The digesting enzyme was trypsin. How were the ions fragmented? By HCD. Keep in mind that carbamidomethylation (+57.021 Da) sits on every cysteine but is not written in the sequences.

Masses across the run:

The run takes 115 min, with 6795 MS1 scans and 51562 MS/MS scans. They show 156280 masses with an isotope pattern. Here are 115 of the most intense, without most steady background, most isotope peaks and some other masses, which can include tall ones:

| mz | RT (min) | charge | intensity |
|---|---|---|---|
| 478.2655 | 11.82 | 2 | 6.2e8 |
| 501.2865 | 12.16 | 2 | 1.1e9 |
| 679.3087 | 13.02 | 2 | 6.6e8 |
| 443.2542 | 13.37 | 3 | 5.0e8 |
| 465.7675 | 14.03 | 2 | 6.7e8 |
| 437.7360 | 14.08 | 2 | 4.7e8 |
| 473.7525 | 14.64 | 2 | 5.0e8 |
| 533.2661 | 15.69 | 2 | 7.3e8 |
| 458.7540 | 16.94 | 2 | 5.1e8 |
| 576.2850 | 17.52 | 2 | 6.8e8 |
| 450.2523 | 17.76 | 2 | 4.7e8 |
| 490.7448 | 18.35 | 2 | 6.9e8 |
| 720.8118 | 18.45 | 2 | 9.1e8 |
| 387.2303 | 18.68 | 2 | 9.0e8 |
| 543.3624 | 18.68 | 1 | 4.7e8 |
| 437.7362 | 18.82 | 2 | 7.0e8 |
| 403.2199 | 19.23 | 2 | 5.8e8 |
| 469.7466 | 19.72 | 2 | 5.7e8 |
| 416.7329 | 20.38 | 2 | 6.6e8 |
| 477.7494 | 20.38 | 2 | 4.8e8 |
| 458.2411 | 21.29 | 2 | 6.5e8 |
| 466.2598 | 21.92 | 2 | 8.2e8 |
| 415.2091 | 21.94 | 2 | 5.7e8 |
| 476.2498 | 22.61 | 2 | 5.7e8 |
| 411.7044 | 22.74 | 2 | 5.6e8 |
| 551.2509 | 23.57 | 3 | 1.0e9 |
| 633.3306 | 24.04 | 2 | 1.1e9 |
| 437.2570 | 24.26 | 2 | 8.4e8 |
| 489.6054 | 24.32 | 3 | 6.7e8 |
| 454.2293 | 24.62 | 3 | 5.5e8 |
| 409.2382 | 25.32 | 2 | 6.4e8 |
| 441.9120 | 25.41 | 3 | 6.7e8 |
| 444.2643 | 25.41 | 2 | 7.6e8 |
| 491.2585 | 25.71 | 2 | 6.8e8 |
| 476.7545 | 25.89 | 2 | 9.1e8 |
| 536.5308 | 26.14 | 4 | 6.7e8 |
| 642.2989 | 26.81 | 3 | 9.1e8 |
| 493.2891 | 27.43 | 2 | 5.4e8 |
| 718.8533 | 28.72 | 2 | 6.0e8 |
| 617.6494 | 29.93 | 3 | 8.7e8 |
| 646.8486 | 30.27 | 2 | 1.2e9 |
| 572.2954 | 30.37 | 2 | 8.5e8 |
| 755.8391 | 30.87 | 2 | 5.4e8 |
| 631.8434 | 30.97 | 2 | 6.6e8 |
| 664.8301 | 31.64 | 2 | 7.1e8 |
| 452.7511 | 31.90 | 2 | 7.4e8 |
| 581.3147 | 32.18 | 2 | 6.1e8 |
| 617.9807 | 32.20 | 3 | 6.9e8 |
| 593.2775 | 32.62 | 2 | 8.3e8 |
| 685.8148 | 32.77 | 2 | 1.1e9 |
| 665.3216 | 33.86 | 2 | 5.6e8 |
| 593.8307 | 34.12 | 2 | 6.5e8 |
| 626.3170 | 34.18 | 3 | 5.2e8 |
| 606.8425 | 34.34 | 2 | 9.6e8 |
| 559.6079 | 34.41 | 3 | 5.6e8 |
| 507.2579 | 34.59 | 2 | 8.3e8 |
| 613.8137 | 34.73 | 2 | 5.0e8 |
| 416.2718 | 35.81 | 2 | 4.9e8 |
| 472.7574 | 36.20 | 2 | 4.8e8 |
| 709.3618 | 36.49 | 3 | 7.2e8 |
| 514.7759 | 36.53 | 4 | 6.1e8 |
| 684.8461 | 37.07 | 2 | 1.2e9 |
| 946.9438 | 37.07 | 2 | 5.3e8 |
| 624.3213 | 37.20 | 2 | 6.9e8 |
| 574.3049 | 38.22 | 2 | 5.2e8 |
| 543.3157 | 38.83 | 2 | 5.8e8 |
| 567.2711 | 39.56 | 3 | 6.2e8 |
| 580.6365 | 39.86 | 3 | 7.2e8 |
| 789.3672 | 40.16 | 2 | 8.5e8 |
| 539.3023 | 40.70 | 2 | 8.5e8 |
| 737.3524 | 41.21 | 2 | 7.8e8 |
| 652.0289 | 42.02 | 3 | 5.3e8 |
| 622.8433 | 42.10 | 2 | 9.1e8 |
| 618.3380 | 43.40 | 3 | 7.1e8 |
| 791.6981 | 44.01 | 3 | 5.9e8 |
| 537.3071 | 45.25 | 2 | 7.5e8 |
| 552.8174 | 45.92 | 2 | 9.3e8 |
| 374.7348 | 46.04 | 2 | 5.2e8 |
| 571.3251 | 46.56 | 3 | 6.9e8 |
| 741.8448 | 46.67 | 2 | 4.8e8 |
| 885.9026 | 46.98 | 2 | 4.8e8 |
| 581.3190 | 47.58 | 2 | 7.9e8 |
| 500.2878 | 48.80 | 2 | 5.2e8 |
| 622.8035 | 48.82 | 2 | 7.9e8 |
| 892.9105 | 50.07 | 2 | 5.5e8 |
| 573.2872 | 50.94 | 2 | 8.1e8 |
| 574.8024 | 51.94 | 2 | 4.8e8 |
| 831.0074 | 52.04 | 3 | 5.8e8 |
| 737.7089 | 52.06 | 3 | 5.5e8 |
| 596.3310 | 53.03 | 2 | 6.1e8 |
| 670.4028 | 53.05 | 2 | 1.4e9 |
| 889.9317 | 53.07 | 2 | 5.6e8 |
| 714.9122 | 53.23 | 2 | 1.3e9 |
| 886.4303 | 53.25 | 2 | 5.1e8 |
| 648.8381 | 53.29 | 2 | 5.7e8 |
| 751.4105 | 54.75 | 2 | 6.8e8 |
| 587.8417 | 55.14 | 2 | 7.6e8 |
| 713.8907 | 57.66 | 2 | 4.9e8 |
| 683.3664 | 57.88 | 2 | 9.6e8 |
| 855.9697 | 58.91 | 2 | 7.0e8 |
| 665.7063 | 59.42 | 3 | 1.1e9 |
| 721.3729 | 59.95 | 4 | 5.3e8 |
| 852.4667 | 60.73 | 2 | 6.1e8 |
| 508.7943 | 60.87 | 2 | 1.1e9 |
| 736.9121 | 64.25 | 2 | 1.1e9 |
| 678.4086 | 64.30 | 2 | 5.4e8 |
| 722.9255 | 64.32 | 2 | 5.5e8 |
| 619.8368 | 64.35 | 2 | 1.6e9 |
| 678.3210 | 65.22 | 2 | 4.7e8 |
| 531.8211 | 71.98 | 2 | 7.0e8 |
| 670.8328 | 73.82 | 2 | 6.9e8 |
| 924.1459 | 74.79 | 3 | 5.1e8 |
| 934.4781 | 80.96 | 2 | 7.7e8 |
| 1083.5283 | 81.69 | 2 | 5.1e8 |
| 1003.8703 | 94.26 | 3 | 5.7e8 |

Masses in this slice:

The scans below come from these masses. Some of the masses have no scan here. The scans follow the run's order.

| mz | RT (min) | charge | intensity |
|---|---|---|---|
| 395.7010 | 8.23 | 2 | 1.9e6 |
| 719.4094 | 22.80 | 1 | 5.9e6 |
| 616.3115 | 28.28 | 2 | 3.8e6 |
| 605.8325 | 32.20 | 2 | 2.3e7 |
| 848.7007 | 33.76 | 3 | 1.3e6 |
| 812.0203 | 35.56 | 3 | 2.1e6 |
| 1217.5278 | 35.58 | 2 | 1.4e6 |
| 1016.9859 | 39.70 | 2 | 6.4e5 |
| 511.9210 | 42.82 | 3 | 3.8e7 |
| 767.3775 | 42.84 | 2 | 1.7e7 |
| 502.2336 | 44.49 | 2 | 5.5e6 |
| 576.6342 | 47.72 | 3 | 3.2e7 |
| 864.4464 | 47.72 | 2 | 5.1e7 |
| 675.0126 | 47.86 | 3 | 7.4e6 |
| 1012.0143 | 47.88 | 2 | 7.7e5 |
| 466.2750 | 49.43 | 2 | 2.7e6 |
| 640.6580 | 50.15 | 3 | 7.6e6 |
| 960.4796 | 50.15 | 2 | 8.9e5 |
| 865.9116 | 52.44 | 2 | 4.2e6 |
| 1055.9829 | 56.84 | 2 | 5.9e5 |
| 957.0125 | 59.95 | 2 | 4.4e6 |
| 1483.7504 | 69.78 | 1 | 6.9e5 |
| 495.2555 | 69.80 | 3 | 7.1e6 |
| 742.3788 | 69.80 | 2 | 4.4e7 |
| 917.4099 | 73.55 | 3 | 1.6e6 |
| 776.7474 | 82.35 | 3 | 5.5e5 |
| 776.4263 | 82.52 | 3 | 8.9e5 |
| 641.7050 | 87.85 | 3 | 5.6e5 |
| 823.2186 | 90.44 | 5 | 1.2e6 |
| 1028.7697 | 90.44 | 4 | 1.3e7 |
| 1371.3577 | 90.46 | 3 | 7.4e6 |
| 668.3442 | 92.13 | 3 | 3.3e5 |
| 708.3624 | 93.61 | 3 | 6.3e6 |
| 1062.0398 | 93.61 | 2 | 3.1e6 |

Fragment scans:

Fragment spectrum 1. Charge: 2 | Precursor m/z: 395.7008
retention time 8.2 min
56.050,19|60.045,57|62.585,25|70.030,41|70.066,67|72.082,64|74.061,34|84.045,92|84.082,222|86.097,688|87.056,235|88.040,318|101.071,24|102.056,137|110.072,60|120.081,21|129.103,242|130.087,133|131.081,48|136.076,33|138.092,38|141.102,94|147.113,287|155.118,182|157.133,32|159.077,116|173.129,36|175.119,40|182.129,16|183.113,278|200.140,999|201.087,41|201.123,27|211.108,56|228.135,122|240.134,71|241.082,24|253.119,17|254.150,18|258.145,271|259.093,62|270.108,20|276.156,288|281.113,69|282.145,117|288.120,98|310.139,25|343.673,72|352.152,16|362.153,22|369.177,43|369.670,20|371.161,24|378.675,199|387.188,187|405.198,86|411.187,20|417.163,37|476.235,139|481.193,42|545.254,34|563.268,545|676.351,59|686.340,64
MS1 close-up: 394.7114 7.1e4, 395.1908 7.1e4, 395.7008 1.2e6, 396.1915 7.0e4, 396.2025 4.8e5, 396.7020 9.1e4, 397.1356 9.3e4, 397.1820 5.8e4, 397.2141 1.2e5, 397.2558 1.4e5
Peak assignments: 60.045 -> immonium S | 84.045 -> immonium E-H2O | 84.082 -> immonium K-NH3 | 86.097 -> immonium L/I | 87.056 -> a1 | 102.056 -> immonium E | 129.103 -> y1-H2O | 130.087 -> y1-NH3 | 131.081 -> SA-CO internal | 147.113 -> y1 | 159.077 -> SA internal | 173.129 -> LS-CO internal | 183.113 -> LS-H2O internal | 200.140 -> a2 | 201.087 -> AE internal | 201.123 -> LS internal | 211.108 -> b2-NH3 | 228.135 -> b2 | 241.082 -> EE-H2O internal | 258.145 -> y2-H2O | 259.093 -> EE internal | 270.108 -> SAE-H2O internal | 276.156 -> y2 | 288.120 -> SAE internal | 369.177 -> b4-NH3 | 387.188 -> parent-NH3^2 | 405.198 -> y3 | 417.163 -> SAEE internal | 476.235 -> y4 | 545.254 -> y5-H2O | 563.268 -> y5 | 676.351 -> y6
Rank 1: NLSAEEK
Posterior probability: 0.99

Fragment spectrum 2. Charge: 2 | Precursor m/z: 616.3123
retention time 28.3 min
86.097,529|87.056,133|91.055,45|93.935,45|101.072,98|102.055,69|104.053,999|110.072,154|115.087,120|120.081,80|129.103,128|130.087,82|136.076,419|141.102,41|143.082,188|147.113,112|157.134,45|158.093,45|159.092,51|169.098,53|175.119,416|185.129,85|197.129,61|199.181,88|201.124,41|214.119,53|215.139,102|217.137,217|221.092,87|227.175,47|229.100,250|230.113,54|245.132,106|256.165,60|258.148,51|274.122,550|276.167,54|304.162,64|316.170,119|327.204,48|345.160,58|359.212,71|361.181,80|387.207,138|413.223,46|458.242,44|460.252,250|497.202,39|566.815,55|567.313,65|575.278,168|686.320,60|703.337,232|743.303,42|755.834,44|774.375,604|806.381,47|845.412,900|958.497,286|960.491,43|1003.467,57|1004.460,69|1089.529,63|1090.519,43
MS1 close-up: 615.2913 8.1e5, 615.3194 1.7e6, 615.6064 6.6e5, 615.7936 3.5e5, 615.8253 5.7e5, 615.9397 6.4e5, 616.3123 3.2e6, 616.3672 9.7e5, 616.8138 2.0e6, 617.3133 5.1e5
Peak assignments: 86.097 -> immonium L/I | 101.072 -> immonium Q | 104.053 -> immonium M | 115.087 -> a2 | 143.082 -> b2 | 157.134 -> LA-CO internal | 158.093 -> y1-NH3 | 175.119 -> y1 | 185.129 -> LA internal | 217.137 -> ML-CO internal | 245.132 -> ML internal | 256.165 -> LAA internal | 274.122 -> b3 | 316.170 -> AML internal | 359.212 -> a4 | 361.181 -> y3 | 387.207 -> b4 | 458.242 -> b5 | 460.252 -> y4 | 575.278 -> y5 | 703.337 -> y6 | 774.375 -> y7 | 845.412 -> y8 | 958.497 -> y9 | 1089.529 -> y10
Rank 1: AAMLAAQDVADR
Posterior probability: 0.99

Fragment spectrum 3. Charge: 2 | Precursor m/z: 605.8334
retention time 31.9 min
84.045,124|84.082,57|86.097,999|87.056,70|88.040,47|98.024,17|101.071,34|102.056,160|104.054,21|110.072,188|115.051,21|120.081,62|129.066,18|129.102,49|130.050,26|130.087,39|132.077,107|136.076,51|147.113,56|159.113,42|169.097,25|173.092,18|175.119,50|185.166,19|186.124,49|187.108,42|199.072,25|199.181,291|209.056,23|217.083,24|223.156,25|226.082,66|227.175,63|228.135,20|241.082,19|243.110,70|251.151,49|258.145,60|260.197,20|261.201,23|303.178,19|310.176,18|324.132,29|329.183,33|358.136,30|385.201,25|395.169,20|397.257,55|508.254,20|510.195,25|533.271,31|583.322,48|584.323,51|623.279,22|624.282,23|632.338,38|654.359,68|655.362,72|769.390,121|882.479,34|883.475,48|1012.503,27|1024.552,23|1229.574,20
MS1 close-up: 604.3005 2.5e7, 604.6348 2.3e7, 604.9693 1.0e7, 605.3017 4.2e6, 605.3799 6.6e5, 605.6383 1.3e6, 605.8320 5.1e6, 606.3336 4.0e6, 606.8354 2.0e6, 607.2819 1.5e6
Peak assignments: 84.045 -> immonium E-H2O | 86.097 -> immonium L/I | 101.071 -> GA-CO internal | 102.056 -> immonium E | 110.072 -> immonium H | 129.066 -> GA internal | 159.113 -> a2 | 169.097 -> b2-H2O | 175.119 -> y1 | 187.108 -> b2 | 223.156 -> LH-CO internal | 251.151 -> LH internal | 258.145 -> b3 | 303.178 -> y3 | 329.183 -> b4 | 385.201 -> y7^2 | 533.271 -> y5 | 632.338 -> y6 | 769.390 -> y7 | 882.479 -> y8 | 1024.552 -> y10
Rank 1: SVAALHVTEGAR
Posterior probability: 0.99

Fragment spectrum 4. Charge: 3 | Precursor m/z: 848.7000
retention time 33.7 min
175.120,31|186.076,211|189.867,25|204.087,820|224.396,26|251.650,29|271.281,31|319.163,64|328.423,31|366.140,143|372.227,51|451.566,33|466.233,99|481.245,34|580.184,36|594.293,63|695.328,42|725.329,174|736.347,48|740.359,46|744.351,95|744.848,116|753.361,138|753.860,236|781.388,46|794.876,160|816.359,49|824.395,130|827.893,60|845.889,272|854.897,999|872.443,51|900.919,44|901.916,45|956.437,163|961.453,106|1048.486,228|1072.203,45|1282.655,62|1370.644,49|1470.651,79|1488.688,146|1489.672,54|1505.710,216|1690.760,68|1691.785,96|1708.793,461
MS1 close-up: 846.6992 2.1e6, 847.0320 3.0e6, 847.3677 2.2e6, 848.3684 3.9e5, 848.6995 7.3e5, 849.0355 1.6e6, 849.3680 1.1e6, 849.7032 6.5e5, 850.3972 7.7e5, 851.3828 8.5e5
Peak assignments: 186.076 -> HexNAc-H2O oxonium | 204.087 -> HexNAc oxonium | 319.163 -> y3 | 366.140 -> HexHexNAc oxonium | 466.233 -> y4 | 594.293 -> y5 | 725.329 -> y6 | 753.361 -> Y0^2 | 753.860 -> Y0^2 M+1 | 781.388 -> b7 | 824.395 -> y7 | 854.897 -> Y1^2 | 956.437 -> Y2^2 | 961.453 -> y8 | 1048.486 -> y9 | 1505.710 -> Y0 | 1708.793 -> Y1
Rank 1: ETNLSHVMQFGDK, glycosylated (about 1038 Da of glycan, composition uncertain)
Posterior probability: 0.90

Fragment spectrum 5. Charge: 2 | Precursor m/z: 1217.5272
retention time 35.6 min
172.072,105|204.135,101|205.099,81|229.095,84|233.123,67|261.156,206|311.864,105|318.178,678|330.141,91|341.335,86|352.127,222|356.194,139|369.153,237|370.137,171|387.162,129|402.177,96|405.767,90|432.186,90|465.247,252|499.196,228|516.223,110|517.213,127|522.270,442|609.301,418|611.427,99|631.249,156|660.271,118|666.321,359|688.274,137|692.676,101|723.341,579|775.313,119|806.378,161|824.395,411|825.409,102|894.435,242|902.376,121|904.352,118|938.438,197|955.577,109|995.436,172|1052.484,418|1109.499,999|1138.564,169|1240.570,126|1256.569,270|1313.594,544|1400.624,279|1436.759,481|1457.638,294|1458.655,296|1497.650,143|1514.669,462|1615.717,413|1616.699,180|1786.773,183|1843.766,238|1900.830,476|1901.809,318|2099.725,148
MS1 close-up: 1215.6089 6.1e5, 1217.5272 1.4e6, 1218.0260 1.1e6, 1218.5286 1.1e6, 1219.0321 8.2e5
Peak assignments: 172.072 -> b2 | 204.135 -> y2 | 205.099 -> GF internal | 229.095 -> b3 | 261.156 -> y3 | 318.178 -> y4 | 330.141 -> b4 | 369.153 -> b5-H2O | 370.137 -> b5-NH3 | 387.162 -> b5 | 465.247 -> y5 | 516.223 -> b6-H2O | 517.213 -> b6-NH3 | 522.270 -> y6 | 609.301 -> y7 | 631.249 -> b8-NH3 | 666.321 -> y8 | 688.274 -> b9-NH3 | 723.341 -> y9 | 806.378 -> y10-H2O | 824.395 -> y10 | 902.376 -> b11-H2O | 938.438 -> y11 | 1052.484 -> y13 | 1109.499 -> y14 | 1256.569 -> y15 | 1313.594 -> y16 | 1400.624 -> y17 | 1457.638 -> y18 | 1497.650 -> y19-NH3 | 1514.669 -> y19 | 1615.717 -> y20 | 1786.773 -> y22 | 1900.830 -> y24
Rank 1: NGGTGFGGGNTGGSGFGGGNTGGSGFGGGK
Posterior probability: 0.99

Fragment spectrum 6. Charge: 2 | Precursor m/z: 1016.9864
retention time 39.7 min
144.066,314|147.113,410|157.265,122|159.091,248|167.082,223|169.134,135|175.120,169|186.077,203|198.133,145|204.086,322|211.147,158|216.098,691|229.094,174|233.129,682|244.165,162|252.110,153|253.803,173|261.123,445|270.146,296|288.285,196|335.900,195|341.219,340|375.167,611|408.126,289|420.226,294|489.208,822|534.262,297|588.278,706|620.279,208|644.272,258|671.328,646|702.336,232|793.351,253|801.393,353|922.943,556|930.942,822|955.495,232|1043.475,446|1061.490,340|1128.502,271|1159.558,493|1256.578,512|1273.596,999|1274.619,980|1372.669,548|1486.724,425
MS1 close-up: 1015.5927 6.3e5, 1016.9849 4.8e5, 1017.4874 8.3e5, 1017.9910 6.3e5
Peak assignments: 147.113 -> y1 | 159.091 -> immonium W | 270.146 -> b3 | 375.167 -> PYN internal | 420.226 -> y3 | 489.208 -> PYNN internal | 534.262 -> y4 | 588.278 -> PYNNV internal | 644.272 -> b6-NH3 | 671.328 -> y5 | 930.942 -> y15^2 | 1043.475 -> y8-NH3 | 1159.558 -> y9 | 1256.578 -> y10-NH3 | 1273.596 -> y10 | 1372.669 -> y11 | 1486.724 -> y12
Rank 1: TAPYNNVNVQNFHNSWK
Posterior probability: 0.99

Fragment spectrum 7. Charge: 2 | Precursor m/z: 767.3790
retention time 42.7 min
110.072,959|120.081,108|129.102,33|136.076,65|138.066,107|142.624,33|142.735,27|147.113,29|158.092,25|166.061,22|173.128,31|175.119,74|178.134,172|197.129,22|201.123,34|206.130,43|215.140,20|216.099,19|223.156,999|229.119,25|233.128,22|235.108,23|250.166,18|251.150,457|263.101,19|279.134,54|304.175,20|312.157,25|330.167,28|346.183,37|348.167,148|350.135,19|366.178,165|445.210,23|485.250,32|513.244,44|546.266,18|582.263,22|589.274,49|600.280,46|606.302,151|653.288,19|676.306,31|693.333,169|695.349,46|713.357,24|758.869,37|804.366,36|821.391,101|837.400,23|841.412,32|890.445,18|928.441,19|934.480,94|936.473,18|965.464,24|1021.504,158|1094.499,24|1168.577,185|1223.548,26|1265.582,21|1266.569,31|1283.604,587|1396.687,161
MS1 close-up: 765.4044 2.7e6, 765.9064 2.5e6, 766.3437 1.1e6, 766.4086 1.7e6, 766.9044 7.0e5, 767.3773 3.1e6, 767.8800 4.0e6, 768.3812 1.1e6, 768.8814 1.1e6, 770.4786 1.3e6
Peak assignments: 110.072 -> immonium H | 120.081 -> immonium F | 136.076 -> immonium Y | 158.092 -> y1-NH3 | 173.128 -> SL-CO internal | 175.119 -> y1 | 201.123 -> SL internal | 216.099 -> QS internal | 223.156 -> a2 | 229.119 -> ID internal | 235.108 -> FS internal | 251.150 -> b2 | 263.101 -> DF internal | 346.183 -> y4 | 348.167 -> b3-H2O | 350.135 -> DFS internal | 366.178 -> b3 | 485.250 -> a4 | 513.244 -> b4 | 582.263 -> b5-H2O | 589.274 -> y6-NH3 | 600.280 -> b5 | 606.302 -> y6 | 676.306 -> y7-NH3 | 693.333 -> y7 | 695.349 -> b6-H2O | 713.357 -> b6 | 758.869 -> parent-NH3^2 | 804.366 -> y8-NH3 | 821.391 -> y8 | 841.412 -> b7 | 934.480 -> y9 | 1021.504 -> y10 | 1168.577 -> y11 | 1265.582 -> y12-H2O | 1266.569 -> y12-NH3 | 1283.604 -> y12 | 1396.687 -> y13
Rank 1: HIDFSLQSPYGGGR
Posterior probability: 0.99

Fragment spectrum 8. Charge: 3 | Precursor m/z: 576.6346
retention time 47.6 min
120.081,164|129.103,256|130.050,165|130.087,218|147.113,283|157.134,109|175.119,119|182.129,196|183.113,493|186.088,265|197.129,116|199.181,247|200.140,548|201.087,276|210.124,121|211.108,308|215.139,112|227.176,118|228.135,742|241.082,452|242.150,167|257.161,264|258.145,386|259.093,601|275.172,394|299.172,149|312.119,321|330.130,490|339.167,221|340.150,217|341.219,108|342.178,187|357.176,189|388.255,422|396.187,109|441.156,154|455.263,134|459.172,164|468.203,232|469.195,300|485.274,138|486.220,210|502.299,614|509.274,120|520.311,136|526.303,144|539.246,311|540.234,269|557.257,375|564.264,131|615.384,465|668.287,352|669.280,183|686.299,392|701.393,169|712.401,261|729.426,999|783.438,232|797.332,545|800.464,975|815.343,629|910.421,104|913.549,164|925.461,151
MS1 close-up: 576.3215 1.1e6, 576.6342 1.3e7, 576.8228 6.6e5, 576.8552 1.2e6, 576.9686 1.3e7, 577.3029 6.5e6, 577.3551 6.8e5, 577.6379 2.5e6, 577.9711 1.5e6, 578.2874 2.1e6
Peak assignments: 129.103 -> y1-H2O | 130.087 -> y1-NH3 | 147.113 -> y1 | 186.088 -> AN internal | 200.140 -> a2 | 201.087 -> EA internal | 210.124 -> b2-H2O | 211.108 -> b2-NH3 | 228.135 -> b2 | 241.082 -> EE-H2O internal | 242.150 -> LQ internal | 257.161 -> y2-H2O | 258.145 -> y2-NH3 | 259.093 -> EE internal | 275.172 -> y2 | 299.172 -> LAN internal | 312.119 -> EEA-H2O internal | 330.130 -> EEA internal | 339.167 -> b3-H2O | 340.150 -> b3-NH3 | 341.219 -> LNL internal | 342.178 -> NLN internal | 357.176 -> b3 | 388.255 -> y3 | 455.263 -> NLNL internal | 459.172 -> EEAE internal | 469.195 -> b4-NH3 | 485.274 -> y4-NH3 | 486.220 -> b4 | 502.299 -> y4 | 539.246 -> b5-H2O | 540.234 -> b5-NH3 | 557.257 -> b5 | 615.384 -> y5 | 668.287 -> b6-H2O | 686.299 -> b6 | 712.401 -> y6-NH3 | 729.426 -> y6 | 783.438 -> y7-NH3 | 797.332 -> b7-H2O | 800.464 -> y7 | 815.343 -> b7 | 910.421 -> b8-H2O | 913.549 -> y8
Rank 1: QVEEAEELANLNLQK
Posterior probability: 0.99

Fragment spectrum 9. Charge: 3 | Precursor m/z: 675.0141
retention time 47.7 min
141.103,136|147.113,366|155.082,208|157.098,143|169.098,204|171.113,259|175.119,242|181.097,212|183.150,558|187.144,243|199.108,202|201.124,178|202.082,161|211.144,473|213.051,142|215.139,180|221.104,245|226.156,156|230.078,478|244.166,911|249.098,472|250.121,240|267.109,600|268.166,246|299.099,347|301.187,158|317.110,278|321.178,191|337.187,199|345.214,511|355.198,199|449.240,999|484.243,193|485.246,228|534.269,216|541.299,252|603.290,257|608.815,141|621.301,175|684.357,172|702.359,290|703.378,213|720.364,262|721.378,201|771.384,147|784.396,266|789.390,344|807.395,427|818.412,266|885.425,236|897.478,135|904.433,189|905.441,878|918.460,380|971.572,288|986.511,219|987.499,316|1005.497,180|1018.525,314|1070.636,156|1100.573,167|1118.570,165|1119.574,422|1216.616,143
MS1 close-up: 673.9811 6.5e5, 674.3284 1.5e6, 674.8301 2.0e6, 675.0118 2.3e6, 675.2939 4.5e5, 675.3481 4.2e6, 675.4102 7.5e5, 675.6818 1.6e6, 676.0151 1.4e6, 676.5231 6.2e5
Peak assignments: 147.113 -> y1 | 155.082 -> PG internal | 171.113 -> GL internal | 181.097 -> PT-H2O internal | 187.144 -> TL-CO internal | 199.108 -> PT internal | 201.124 -> LS internal | 202.082 -> DN-CO internal | 215.139 -> TL internal | 226.156 -> y2-H2O | 230.078 -> DN internal | 244.166 -> y2 | 249.098 -> b2-H2O | 267.109 -> b2 | 268.166 -> PGL internal | 299.099 -> SDN-H2O internal | 317.110 -> SDN internal | 345.214 -> y3 | 355.198 -> PGLS internal | 534.269 -> b5 | 541.299 -> PGLSVS internal | 603.290 -> b6-H2O | 608.815 -> y11^2 | 621.301 -> b6 | 702.359 -> b7-H2O | 703.378 -> y6 | 720.364 -> b7 | 789.390 -> b8-H2O | 807.395 -> b8 | 818.412 -> y7 | 905.441 -> y8 | 987.499 -> b10-H2O | 1005.497 -> b10 | 1018.525 -> y9 | 1100.573 -> b11-H2O | 1119.574 -> y10 | 1216.616 -> y11
Rank 1: EHPGLSVSPTLSDNMLTPK
Posterior probability: 0.99

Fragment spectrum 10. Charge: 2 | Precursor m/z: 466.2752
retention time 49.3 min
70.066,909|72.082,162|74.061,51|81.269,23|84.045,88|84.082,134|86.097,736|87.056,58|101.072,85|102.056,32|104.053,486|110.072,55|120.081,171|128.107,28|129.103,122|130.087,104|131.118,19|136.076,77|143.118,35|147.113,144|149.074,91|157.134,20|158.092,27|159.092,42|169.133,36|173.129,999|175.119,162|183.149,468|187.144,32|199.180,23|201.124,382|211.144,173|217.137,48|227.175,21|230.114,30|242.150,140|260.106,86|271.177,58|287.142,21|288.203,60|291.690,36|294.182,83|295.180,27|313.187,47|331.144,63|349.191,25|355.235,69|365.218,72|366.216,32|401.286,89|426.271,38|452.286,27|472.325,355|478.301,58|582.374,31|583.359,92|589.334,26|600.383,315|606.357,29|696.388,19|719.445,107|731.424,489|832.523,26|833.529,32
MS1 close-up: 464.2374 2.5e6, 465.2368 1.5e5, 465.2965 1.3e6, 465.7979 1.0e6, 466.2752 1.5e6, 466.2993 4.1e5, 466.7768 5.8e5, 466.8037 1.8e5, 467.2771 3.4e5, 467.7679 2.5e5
Peak assignments: 84.045 -> immonium Q-NH3 | 86.097 -> immonium L/I | 101.072 -> immonium Q | 104.053 -> immonium M | 158.092 -> y1-NH3 | 173.129 -> a2 | 175.119 -> y1 | 199.180 -> IL-CO internal | 201.124 -> b2 | 227.175 -> IL internal | 260.106 -> MQ internal | 271.177 -> y2-NH3 | 288.203 -> y2 | 313.187 -> QAI internal | 331.144 -> MQA internal | 366.216 -> y6^2 | 401.286 -> y3 | 426.271 -> QAIL internal | 472.325 -> y4 | 583.359 -> y5-NH3 | 600.383 -> y5 | 731.424 -> y6
Rank 1: SLMQAILR
Posterior probability: 0.99

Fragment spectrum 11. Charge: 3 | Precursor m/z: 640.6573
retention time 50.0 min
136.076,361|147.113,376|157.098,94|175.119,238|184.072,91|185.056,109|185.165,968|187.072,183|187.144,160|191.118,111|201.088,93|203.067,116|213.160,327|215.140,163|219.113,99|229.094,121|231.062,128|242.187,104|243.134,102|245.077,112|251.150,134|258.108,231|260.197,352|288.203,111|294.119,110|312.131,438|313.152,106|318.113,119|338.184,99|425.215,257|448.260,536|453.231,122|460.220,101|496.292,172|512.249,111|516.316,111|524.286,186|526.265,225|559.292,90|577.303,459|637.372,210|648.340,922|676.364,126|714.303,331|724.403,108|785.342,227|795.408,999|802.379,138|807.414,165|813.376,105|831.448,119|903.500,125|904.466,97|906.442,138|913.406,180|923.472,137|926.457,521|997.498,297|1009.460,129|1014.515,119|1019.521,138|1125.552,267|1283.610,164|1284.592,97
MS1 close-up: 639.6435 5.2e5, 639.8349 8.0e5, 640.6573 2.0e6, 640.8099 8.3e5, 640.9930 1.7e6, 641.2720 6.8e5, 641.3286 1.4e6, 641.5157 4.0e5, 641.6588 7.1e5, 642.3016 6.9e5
Peak assignments: 147.113 -> y1 | 185.056 -> SD-H2O internal | 185.165 -> a2 | 187.072 -> DA internal | 191.118 -> FA-CO internal | 201.088 -> AE internal | 203.067 -> SD internal | 213.160 -> b2 | 219.113 -> FA internal | 242.187 -> y2-H2O | 251.150 -> HL internal | 258.108 -> AEG internal | 260.197 -> y2 | 294.119 -> SSH-H2O internal | 312.131 -> SSH internal | 318.113 -> EGM internal | 338.184 -> SHL internal | 425.215 -> SSHL internal | 448.260 -> y4 | 453.231 -> y8-H2O^2 | 496.292 -> a5 | 524.286 -> b5 | 559.292 -> y5-H2O | 577.303 -> y5 | 637.372 -> b6 | 648.340 -> y6 | 724.403 -> b7 | 795.408 -> y7 | 802.379 -> y15-NH3^2 | 906.442 -> y8-NH3 | 923.472 -> y8 | 926.457 -> b9 | 997.498 -> b10 | 1125.552 -> b11 | 1283.610 -> y12
Rank 1: LVSSHLSSDAQFAEGMLK
Posterior probability: 0.99

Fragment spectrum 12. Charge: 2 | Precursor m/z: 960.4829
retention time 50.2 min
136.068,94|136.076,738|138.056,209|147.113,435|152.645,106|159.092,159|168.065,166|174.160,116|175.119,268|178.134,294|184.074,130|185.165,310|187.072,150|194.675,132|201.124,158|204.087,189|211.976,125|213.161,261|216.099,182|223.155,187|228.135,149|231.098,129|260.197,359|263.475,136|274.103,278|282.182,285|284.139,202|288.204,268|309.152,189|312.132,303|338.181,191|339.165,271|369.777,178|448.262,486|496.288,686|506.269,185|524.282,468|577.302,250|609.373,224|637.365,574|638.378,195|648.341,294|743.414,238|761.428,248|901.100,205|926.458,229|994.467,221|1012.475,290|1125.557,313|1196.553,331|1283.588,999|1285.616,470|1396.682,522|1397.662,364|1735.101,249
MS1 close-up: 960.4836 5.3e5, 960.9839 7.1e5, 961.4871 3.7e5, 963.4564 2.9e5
Same neutral mass as scan 11, at another charge and at about the same time. The peaks in common include scan 11's b9, b11, y1, y2, y4, y5, y6 and y12.
Peak assignments: 147.113 -> y1 | 185.165 -> a2 | 187.072 -> DA internal | 201.124 -> LS internal | 213.161 -> b2 | 260.197 -> y2 | 274.103 -> SDA internal | 282.182 -> b3-H2O | 312.132 -> SSH internal | 338.181 -> SHL internal | 448.262 -> y4 | 496.288 -> a5 | 506.269 -> b5-H2O | 524.282 -> b5 | 577.302 -> y5 | 609.373 -> a6 | 637.365 -> b6 | 648.341 -> y6 | 926.458 -> b9 | 1125.557 -> b11 | 1196.553 -> y11 | 1283.588 -> y12 | 1396.682 -> y13
Rank 1: LVSSHLSSDAQFAEGMLK
Posterior probability: 0.99

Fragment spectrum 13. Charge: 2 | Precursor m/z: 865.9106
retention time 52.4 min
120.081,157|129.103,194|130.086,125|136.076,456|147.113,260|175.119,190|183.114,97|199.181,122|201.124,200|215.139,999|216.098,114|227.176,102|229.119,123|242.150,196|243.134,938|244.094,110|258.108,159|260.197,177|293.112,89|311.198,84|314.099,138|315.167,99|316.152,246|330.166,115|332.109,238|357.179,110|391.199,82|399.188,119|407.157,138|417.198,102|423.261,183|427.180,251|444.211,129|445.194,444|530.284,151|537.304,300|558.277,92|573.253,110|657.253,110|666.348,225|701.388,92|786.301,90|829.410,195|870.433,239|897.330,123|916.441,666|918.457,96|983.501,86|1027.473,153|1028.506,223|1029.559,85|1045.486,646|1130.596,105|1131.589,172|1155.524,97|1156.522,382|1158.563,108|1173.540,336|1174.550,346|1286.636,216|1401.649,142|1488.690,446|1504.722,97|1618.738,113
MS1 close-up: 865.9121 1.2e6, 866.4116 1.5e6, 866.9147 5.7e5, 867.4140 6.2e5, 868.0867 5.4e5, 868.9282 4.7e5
Peak assignments: 129.103 -> y1-H2O | 130.086 -> y1-NH3 | 136.076 -> immonium Y | 147.113 -> y1 | 201.124 -> DL-CO internal | 215.139 -> a2 | 216.098 -> EN-CO internal | 229.119 -> DL internal | 242.150 -> LQ internal | 243.134 -> b2 | 244.094 -> EN internal | 258.108 -> QE internal | 260.197 -> y2 | 293.112 -> YE internal | 314.099 -> ESD-H2O internal | 316.152 -> SDL internal | 330.166 -> b3 | 332.109 -> ESD internal | 357.179 -> DLQ internal | 391.199 -> NYL internal | 407.157 -> YEN internal | 417.198 -> a4 | 423.261 -> y3 | 427.180 -> b4-H2O | 444.211 -> SDLQ internal | 445.194 -> b4 | 530.284 -> a5 | 537.304 -> y4 | 558.277 -> b5 | 666.348 -> y5 | 829.410 -> y6 | 916.441 -> y7 | 1027.473 -> y8-H2O | 1045.486 -> y8 | 1155.524 -> y9-H2O | 1156.522 -> y9-NH3 | 1173.540 -> y9 | 1174.550 -> y9 M+1 | 1286.636 -> y10 | 1401.649 -> y11 | 1488.690 -> y12
Rank 1: LESDLQESYENYLK
Posterior probability: 0.99

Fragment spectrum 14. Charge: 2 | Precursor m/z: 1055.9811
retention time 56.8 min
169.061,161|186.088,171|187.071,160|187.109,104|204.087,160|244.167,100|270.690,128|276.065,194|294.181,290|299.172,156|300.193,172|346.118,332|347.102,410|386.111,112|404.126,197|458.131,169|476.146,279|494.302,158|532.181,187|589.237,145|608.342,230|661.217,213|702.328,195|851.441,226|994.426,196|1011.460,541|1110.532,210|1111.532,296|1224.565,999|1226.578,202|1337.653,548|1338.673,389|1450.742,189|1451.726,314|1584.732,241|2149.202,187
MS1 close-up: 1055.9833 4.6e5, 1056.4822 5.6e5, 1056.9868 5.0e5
Peak assignments: 169.061 -> b2-NH3 | 186.088 -> b2 | 187.071 -> DA internal | 276.065 -> CD internal | 294.181 -> y2 | 346.118 -> b3 | 347.102 -> CDA internal | 404.126 -> QCD internal | 476.146 -> CDAE internal | 494.302 -> y4 | 532.181 -> b5 | 608.342 -> y5 | 661.217 -> b6 | 851.441 -> y7 | 994.426 -> y8-NH3 | 1011.460 -> y8 | 1110.532 -> y9 | 1224.565 -> y10 | 1337.653 -> y11 | 1450.742 -> y12
Rank 1: GQCDAELINVCNENSLFK
Posterior probability: 0.99

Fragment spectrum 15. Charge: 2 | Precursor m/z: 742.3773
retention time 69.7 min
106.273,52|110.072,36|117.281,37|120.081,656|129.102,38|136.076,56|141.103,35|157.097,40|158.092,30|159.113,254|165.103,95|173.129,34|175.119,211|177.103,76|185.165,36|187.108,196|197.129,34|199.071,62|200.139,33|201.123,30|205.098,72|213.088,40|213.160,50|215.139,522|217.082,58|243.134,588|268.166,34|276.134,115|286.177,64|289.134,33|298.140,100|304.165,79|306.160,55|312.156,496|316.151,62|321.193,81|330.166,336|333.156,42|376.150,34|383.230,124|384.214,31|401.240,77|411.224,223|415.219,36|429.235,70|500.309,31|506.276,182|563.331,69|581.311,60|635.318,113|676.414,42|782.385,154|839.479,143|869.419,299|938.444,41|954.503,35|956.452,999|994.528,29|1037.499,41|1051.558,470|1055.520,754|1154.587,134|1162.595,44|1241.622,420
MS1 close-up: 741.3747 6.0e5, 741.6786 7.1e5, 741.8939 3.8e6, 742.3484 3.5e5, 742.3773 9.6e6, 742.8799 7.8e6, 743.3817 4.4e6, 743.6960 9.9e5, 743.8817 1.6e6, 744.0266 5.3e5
Peak assignments: 120.081 -> immonium F | 158.092 -> y1-NH3 | 159.113 -> SV-CO internal | 173.129 -> SI-CO internal | 175.119 -> y1 | 187.108 -> SV internal | 199.071 -> ES-H2O internal | 201.123 -> SI internal | 215.139 -> a2 | 217.082 -> ES internal | 243.134 -> b2 | 268.166 -> SVV-H2O internal | 286.177 -> SVV internal | 289.134 -> y2-NH3 | 298.140 -> ESV-H2O internal | 306.160 -> y2 | 312.156 -> b3-H2O | 316.151 -> ESV internal | 330.166 -> b3 | 401.240 -> a4 | 411.224 -> b4-H2O | 415.219 -> ESVV internal | 429.235 -> b4 | 506.276 -> y4 | 635.318 -> y5 | 782.385 -> y6 | 869.419 -> y7 | 938.444 -> y8-H2O | 956.452 -> y8 | 1055.520 -> y9 | 1154.587 -> y10 | 1241.622 -> y11
Rank 1: LESVVSSFESIMR
Posterior probability: 0.99

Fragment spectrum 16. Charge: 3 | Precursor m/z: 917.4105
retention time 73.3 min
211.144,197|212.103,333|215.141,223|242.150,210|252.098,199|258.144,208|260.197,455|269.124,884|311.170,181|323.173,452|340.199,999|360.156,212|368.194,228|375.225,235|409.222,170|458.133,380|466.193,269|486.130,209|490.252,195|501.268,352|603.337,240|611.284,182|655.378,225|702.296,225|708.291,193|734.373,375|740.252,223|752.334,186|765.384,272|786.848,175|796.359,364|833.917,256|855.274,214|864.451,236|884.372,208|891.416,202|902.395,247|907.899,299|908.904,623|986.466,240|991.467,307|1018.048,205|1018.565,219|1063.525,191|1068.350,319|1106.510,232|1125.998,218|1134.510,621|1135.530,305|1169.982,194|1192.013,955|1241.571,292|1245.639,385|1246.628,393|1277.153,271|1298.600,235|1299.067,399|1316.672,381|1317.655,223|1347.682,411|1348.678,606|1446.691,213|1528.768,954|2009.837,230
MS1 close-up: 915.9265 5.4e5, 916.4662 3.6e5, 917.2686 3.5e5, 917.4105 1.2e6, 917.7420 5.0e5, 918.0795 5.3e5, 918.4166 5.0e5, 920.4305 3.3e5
Peak assignments: 252.098 -> b3-NH3 | 260.197 -> y2 | 269.124 -> b3 | 311.170 -> PNV internal | 340.199 -> a4 | 368.194 -> b4 | 375.225 -> y3 | 466.193 -> b5-NH3 | 490.252 -> y4 | 603.337 -> y5 | 734.373 -> y6 | 1125.998 -> y21-NH3^2 | 1134.510 -> y21^2 | 1192.013 -> y22^2 | 1241.571 -> y23^2 | 1245.639 -> y11 | 1316.672 -> y12 | 1528.768 -> y14
Rank 1: GPNVDGDDAEDHPDAPTLAEMLDDLK
Posterior probability: 0.90

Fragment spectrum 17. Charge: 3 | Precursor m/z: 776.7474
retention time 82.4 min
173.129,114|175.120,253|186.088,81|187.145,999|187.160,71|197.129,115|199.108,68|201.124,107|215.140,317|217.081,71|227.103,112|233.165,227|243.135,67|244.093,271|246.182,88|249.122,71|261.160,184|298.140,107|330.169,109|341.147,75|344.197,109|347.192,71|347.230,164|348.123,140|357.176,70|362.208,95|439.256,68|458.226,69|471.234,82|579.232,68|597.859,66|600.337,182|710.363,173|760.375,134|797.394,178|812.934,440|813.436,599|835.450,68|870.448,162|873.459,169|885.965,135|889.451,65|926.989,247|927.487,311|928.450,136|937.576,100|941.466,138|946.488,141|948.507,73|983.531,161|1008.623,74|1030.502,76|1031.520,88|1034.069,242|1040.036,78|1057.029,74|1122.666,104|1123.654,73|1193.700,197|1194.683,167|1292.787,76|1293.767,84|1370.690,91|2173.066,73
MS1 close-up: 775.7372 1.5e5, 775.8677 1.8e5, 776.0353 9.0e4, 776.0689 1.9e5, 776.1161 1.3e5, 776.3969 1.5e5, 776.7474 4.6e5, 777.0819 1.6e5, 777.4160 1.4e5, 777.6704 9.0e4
Peak assignments: 175.120 -> y1 | 233.165 -> a2 | 261.160 -> b2 | 344.197 -> b3-H2O | 362.208 -> b3 | 471.234 -> GNIW internal | 760.375 -> y6 | 812.934 -> y14^2 | 813.436 -> y14^2 M+1 | 870.448 -> y15^2 | 873.459 -> y7 | 926.989 -> y16^2 | 927.487 -> y16^2 M+1 | 983.531 -> y17^2
Rank 1: LFTILDVRPAVNDIGNIWDR picked at isotope +1
Posterior probability: 0.90

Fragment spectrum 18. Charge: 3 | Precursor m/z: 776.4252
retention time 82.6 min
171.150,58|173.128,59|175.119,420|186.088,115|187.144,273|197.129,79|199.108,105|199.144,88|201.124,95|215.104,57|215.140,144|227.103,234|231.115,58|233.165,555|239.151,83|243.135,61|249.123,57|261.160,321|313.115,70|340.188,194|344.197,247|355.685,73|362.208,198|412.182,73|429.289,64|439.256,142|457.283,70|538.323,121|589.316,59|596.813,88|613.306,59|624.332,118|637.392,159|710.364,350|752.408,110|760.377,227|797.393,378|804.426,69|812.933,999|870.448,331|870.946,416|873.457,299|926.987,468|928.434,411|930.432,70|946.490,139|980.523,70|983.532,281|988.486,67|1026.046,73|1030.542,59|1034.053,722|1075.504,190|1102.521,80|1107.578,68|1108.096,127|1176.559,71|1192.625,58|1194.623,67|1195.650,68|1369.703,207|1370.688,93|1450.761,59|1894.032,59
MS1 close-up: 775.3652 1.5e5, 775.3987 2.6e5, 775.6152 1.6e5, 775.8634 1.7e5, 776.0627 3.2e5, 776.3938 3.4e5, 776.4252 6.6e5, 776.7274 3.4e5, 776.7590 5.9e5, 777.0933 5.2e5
Peak assignments: 175.119 -> y1 | 187.144 -> TI-CO internal | 197.129 -> TI-H2O internal | 215.104 -> DV internal | 215.140 -> TI internal | 231.115 -> FT-H2O internal | 233.165 -> a2 | 249.123 -> FT internal | 261.160 -> b2 | 344.197 -> b3-H2O | 362.208 -> b3 | 457.283 -> b4-H2O | 589.316 -> y4 | 760.377 -> y6 | 804.426 -> y14-NH3^2 | 812.933 -> y14^2 | 870.448 -> y15^2 | 870.946 -> y15^2 M+1 | 873.457 -> y7 | 926.987 -> y16^2 | 983.532 -> y17^2 | 988.486 -> y8 | 1034.053 -> y18^2 | 1102.521 -> y9 | 1107.578 -> y19^2 | 1369.703 -> y12
Rank 1: LFTILDVRPAVNDIGNIWDR
Posterior probability: 0.99

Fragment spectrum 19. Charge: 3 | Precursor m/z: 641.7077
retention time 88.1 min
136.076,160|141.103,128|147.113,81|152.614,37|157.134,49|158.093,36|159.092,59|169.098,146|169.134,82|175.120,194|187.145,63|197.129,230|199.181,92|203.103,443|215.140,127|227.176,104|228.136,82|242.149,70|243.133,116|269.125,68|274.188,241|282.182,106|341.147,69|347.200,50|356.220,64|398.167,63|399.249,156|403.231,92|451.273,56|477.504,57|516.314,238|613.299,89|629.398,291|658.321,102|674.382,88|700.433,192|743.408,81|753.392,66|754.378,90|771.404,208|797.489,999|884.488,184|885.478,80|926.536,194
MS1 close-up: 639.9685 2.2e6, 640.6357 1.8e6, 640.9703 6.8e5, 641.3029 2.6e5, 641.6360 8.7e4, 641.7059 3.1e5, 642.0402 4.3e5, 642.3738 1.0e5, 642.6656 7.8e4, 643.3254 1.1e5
Peak assignments: 141.103 -> PA-CO internal | 158.093 -> y1-NH3 | 169.098 -> PA internal | 175.120 -> y1 | 199.181 -> LI-CO internal | 215.140 -> EL-CO internal | 227.176 -> LI internal | 243.133 -> EL internal | 269.125 -> GPN internal | 274.188 -> y2 | 282.182 -> PAL internal | 341.147 -> PNE internal | 356.220 -> ELI internal | 398.167 -> GPNE internal | 399.249 -> y7^2 | 403.231 -> y3 | 516.314 -> y4 | 629.398 -> y5 | 658.321 -> b6 | 700.433 -> y6 | 743.408 -> a7 | 753.392 -> b7-H2O | 754.378 -> b7-NH3 | 771.404 -> b7 | 797.489 -> y7 | 884.488 -> b8 | 926.536 -> y8
Rank 1: FGPNELILLEPALLEVR
Posterior probability: 0.99

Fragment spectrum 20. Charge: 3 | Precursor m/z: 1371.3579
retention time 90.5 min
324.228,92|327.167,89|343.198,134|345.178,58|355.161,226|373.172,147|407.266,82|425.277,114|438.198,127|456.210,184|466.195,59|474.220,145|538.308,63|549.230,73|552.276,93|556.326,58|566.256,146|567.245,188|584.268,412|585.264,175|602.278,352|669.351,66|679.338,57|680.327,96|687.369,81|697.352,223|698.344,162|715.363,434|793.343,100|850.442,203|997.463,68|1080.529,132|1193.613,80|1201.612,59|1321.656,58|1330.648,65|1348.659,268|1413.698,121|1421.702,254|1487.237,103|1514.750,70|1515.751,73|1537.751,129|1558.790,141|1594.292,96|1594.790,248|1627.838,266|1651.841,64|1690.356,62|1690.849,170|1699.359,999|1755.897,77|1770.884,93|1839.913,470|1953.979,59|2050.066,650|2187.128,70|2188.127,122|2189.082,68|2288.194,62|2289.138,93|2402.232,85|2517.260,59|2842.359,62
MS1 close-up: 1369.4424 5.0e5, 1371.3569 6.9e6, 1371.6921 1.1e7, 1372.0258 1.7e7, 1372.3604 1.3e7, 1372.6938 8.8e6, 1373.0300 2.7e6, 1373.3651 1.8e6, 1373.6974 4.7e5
Peak assignments: 324.228 -> IPI internal | 343.198 -> ITQ internal | 345.178 -> a4 | 355.161 -> b4-H2O | 373.172 -> b4 | 425.277 -> PILT internal | 456.210 -> b5-H2O | 474.220 -> b5 | 552.276 -> y4 | 584.268 -> b6-H2O | 602.278 -> b6 | 687.369 -> a7 | 697.352 -> b7-H2O | 698.344 -> b7-NH3 | 715.363 -> b7 | 850.442 -> y7 | 1080.529 -> y9 | 1193.613 -> y10 | 1413.698 -> y12 | 1421.702 -> y25^2 | 1487.237 -> y26^2 | 1514.750 -> y13 | 1515.751 -> y13 M+1 | 1537.751 -> y27^2 | 1558.790 -> b29-NH3^2 | 1594.292 -> y28^2 | 1594.790 -> y28^2 M+1 | 1627.838 -> y14 | 1690.356 -> y30-H2O^2 | 1690.849 -> y30-NH3^2 | 1699.359 -> y30^2 | 1755.897 -> y31^2 | 1839.913 -> y16 | 2050.066 -> y18 | 2187.128 -> y19 | 2188.127 -> y19 M+1 | 2288.194 -> y20 | 2842.359 -> y25
Rank 1: DGSITQIPILTMPNDDITHPIPDLTGYITEGQIYVDR
Posterior probability: 0.99

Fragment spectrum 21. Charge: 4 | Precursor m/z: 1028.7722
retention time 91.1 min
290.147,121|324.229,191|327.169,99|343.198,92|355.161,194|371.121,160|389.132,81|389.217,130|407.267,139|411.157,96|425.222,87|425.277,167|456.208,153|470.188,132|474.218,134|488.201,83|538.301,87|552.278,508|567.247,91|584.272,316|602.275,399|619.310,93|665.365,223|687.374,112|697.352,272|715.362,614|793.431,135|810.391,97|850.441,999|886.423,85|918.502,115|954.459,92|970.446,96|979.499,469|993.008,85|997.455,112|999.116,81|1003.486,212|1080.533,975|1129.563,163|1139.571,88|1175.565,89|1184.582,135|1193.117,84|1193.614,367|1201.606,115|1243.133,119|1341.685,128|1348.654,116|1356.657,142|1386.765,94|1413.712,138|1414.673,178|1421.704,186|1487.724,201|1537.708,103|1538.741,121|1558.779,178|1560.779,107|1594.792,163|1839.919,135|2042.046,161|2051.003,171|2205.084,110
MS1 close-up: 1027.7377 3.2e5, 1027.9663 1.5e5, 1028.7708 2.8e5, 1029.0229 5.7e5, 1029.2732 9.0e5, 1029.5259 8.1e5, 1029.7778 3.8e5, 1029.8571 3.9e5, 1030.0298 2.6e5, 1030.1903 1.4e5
The same neutral mass as scan 20, in a different charge state. Shared peaks include scan 20's b7, y4, y7, y9, y10, y12, y16 and y25^2.
Peak assignments: 290.147 -> y2 | 324.229 -> IPI internal | 343.198 -> ITQ internal | 355.161 -> b4-H2O | 389.217 -> y3 | 425.277 -> PILT internal | 456.208 -> b5-H2O | 474.218 -> b5 | 552.278 -> y4 | 584.272 -> b6-H2O | 602.275 -> b6 | 665.365 -> y5 | 687.374 -> a7 | 697.352 -> b7-H2O | 715.362 -> b7 | 793.431 -> y6 | 850.441 -> y7 | 979.499 -> y8 | 1080.533 -> y9 | 1193.614 -> y10 | 1243.133 -> b23^2 | 1341.685 -> b25-NH3^2 | 1356.657 -> y11 | 1413.712 -> y12 | 1421.704 -> y25^2 | 1558.779 -> b29-NH3^2 | 1839.919 -> y16
Rank 1: DGSITQIPILTMPNDDITHPIPDLTGYITEGQIYVDR
Posterior probability: 0.90

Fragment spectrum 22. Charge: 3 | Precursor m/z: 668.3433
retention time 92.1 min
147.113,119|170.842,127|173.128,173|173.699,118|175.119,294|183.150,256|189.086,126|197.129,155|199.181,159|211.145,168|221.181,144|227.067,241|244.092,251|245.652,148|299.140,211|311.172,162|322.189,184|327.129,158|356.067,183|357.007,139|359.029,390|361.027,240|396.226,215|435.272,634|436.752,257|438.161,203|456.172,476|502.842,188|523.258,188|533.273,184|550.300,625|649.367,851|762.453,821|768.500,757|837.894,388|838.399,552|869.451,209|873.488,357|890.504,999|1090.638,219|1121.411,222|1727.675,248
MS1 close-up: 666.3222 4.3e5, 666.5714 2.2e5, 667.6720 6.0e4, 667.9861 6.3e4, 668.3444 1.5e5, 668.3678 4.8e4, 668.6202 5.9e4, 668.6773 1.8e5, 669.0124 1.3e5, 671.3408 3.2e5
Peak assignments: 175.119 -> y1 | 227.067 -> b2-H2O | 244.092 -> DQ internal | 322.189 -> y2 | 435.272 -> y3 | 436.752 -> y7-H2O^2 | 456.172 -> b4-H2O | 533.273 -> y4-NH3 | 550.300 -> y4 | 649.367 -> y5 | 762.453 -> y6 | 873.488 -> y7-NH3 | 890.504 -> y7 | 1090.638 -> y9
Rank 1: EDQTLYYTVQLVDLFR
Posterior probability: 0.99

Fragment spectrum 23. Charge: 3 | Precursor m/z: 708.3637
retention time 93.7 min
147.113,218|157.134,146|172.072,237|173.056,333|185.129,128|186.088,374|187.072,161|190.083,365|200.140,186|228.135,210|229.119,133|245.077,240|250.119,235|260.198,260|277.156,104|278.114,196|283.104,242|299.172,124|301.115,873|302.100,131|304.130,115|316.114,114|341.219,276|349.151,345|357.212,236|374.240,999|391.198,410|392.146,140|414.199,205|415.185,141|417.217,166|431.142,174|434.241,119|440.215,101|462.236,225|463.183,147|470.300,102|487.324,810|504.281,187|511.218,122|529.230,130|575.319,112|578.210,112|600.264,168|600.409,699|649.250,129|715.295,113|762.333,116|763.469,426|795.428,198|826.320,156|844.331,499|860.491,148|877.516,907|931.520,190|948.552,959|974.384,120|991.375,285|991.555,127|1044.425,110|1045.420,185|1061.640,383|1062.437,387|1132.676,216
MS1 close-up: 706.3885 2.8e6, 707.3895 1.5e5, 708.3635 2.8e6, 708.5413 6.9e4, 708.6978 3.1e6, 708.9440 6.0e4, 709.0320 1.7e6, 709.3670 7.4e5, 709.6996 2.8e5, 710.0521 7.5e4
Peak assignments: 147.113 -> y1 | 157.134 -> AL-CO internal | 173.056 -> b2 | 185.129 -> AL internal | 186.088 -> GQ internal | 187.072 -> DA internal | 200.140 -> IN-CO internal | 228.135 -> IN internal | 229.119 -> LD internal | 245.077 -> DE internal | 250.119 -> NY-CO internal | 260.198 -> y2 | 277.156 -> YL internal | 278.114 -> NY internal | 283.104 -> b3-H2O | 299.172 -> GQL internal | 301.115 -> b3 | 302.100 -> DAD internal | 316.114 -> ADE internal | 341.219 -> LIN internal | 349.151 -> ANY internal | 357.212 -> y3-NH3 | 374.240 -> y3 | 391.198 -> NYL internal | 392.146 -> DEF internal | 414.199 -> b4 | 415.185 -> LDAD internal | 431.142 -> DADE internal | 462.236 -> LANY internal | 463.183 -> ADEF internal | 470.300 -> y4-NH3 | 487.324 -> y4 | 504.281 -> NYLI internal | 511.218 -> b5-H2O | 529.230 -> b5 | 600.264 -> b6 | 600.409 -> y5 | 715.295 -> b7 | 763.469 -> y6 | 826.320 -> b8-H2O | 844.331 -> b8 | 860.491 -> y7-NH3 | 877.516 -> y7 | 931.520 -> y8-NH3 | 948.552 -> y8 | 974.384 -> b9-NH3 | 1044.425 -> b10-H2O | 1045.420 -> b10-NH3 | 1061.640 -> y9 | 1062.437 -> b10 | 1132.676 -> y10
Rank 1: DGQLDADEFALANYLINLK
Posterior probability: 0.99

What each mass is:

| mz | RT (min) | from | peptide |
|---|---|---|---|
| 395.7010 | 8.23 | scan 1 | NLSAEEK |
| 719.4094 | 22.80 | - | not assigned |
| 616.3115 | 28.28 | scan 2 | AAMLAAQDVADR |
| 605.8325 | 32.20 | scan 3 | SVAALHVTEGAR |
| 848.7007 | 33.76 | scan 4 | ETNLSHVMQFGDK plus an N-glycan near 1038 Da; its composition is open |
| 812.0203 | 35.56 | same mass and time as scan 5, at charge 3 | NGGTGFGGGNTGGSGFGGGNTGGSGFGGGK |
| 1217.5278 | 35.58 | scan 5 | NGGTGFGGGNTGGSGFGGGNTGGSGFGGGK |
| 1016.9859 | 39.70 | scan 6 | TAPYNNVNVQNFHNSWK |
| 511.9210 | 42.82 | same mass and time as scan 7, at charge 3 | HIDFSLQSPYGGGR |
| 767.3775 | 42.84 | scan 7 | HIDFSLQSPYGGGR |
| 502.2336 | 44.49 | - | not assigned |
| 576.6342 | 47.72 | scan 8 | QVEEAEELANLNLQK |
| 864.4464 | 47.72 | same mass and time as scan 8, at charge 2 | QVEEAEELANLNLQK |
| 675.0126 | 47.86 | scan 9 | EHPGLSVSPTLSDNMLTPK |
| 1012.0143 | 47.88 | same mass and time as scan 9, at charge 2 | EHPGLSVSPTLSDNMLTPK |
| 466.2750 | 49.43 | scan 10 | SLMQAILR |
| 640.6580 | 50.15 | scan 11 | LVSSHLSSDAQFAEGMLK |
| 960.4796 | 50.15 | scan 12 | LVSSHLSSDAQFAEGMLK |
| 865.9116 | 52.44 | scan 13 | LESDLQESYENYLK |
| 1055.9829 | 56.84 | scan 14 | GQCDAELINVCNENSLFK |
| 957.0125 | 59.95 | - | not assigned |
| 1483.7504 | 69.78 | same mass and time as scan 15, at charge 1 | LESVVSSFESIMR |
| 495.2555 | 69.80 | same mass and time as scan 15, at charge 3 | LESVVSSFESIMR |
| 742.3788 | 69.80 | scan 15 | LESVVSSFESIMR |
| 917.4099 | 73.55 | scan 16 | GPNVDGDDAEDHPDAPTLAEMLDDLK |
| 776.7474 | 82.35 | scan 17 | LFTILDVRPAVNDIGNIWDR picked at isotope +1 |
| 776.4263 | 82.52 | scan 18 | LFTILDVRPAVNDIGNIWDR |
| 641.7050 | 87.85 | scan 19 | FGPNELILLEPALLEVR |
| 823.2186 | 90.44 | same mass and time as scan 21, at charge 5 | DGSITQIPILTMPNDDITHPIPDLTGYITEGQIYVDR |
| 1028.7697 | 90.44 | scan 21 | DGSITQIPILTMPNDDITHPIPDLTGYITEGQIYVDR |
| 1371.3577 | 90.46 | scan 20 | DGSITQIPILTMPNDDITHPIPDLTGYITEGQIYVDR |
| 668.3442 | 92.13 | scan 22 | EDQTLYYTVQLVDLFR |
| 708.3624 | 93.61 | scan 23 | DGQLDADEFALANYLINLK |
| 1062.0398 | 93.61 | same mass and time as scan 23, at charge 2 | DGQLDADEFALANYLINLK |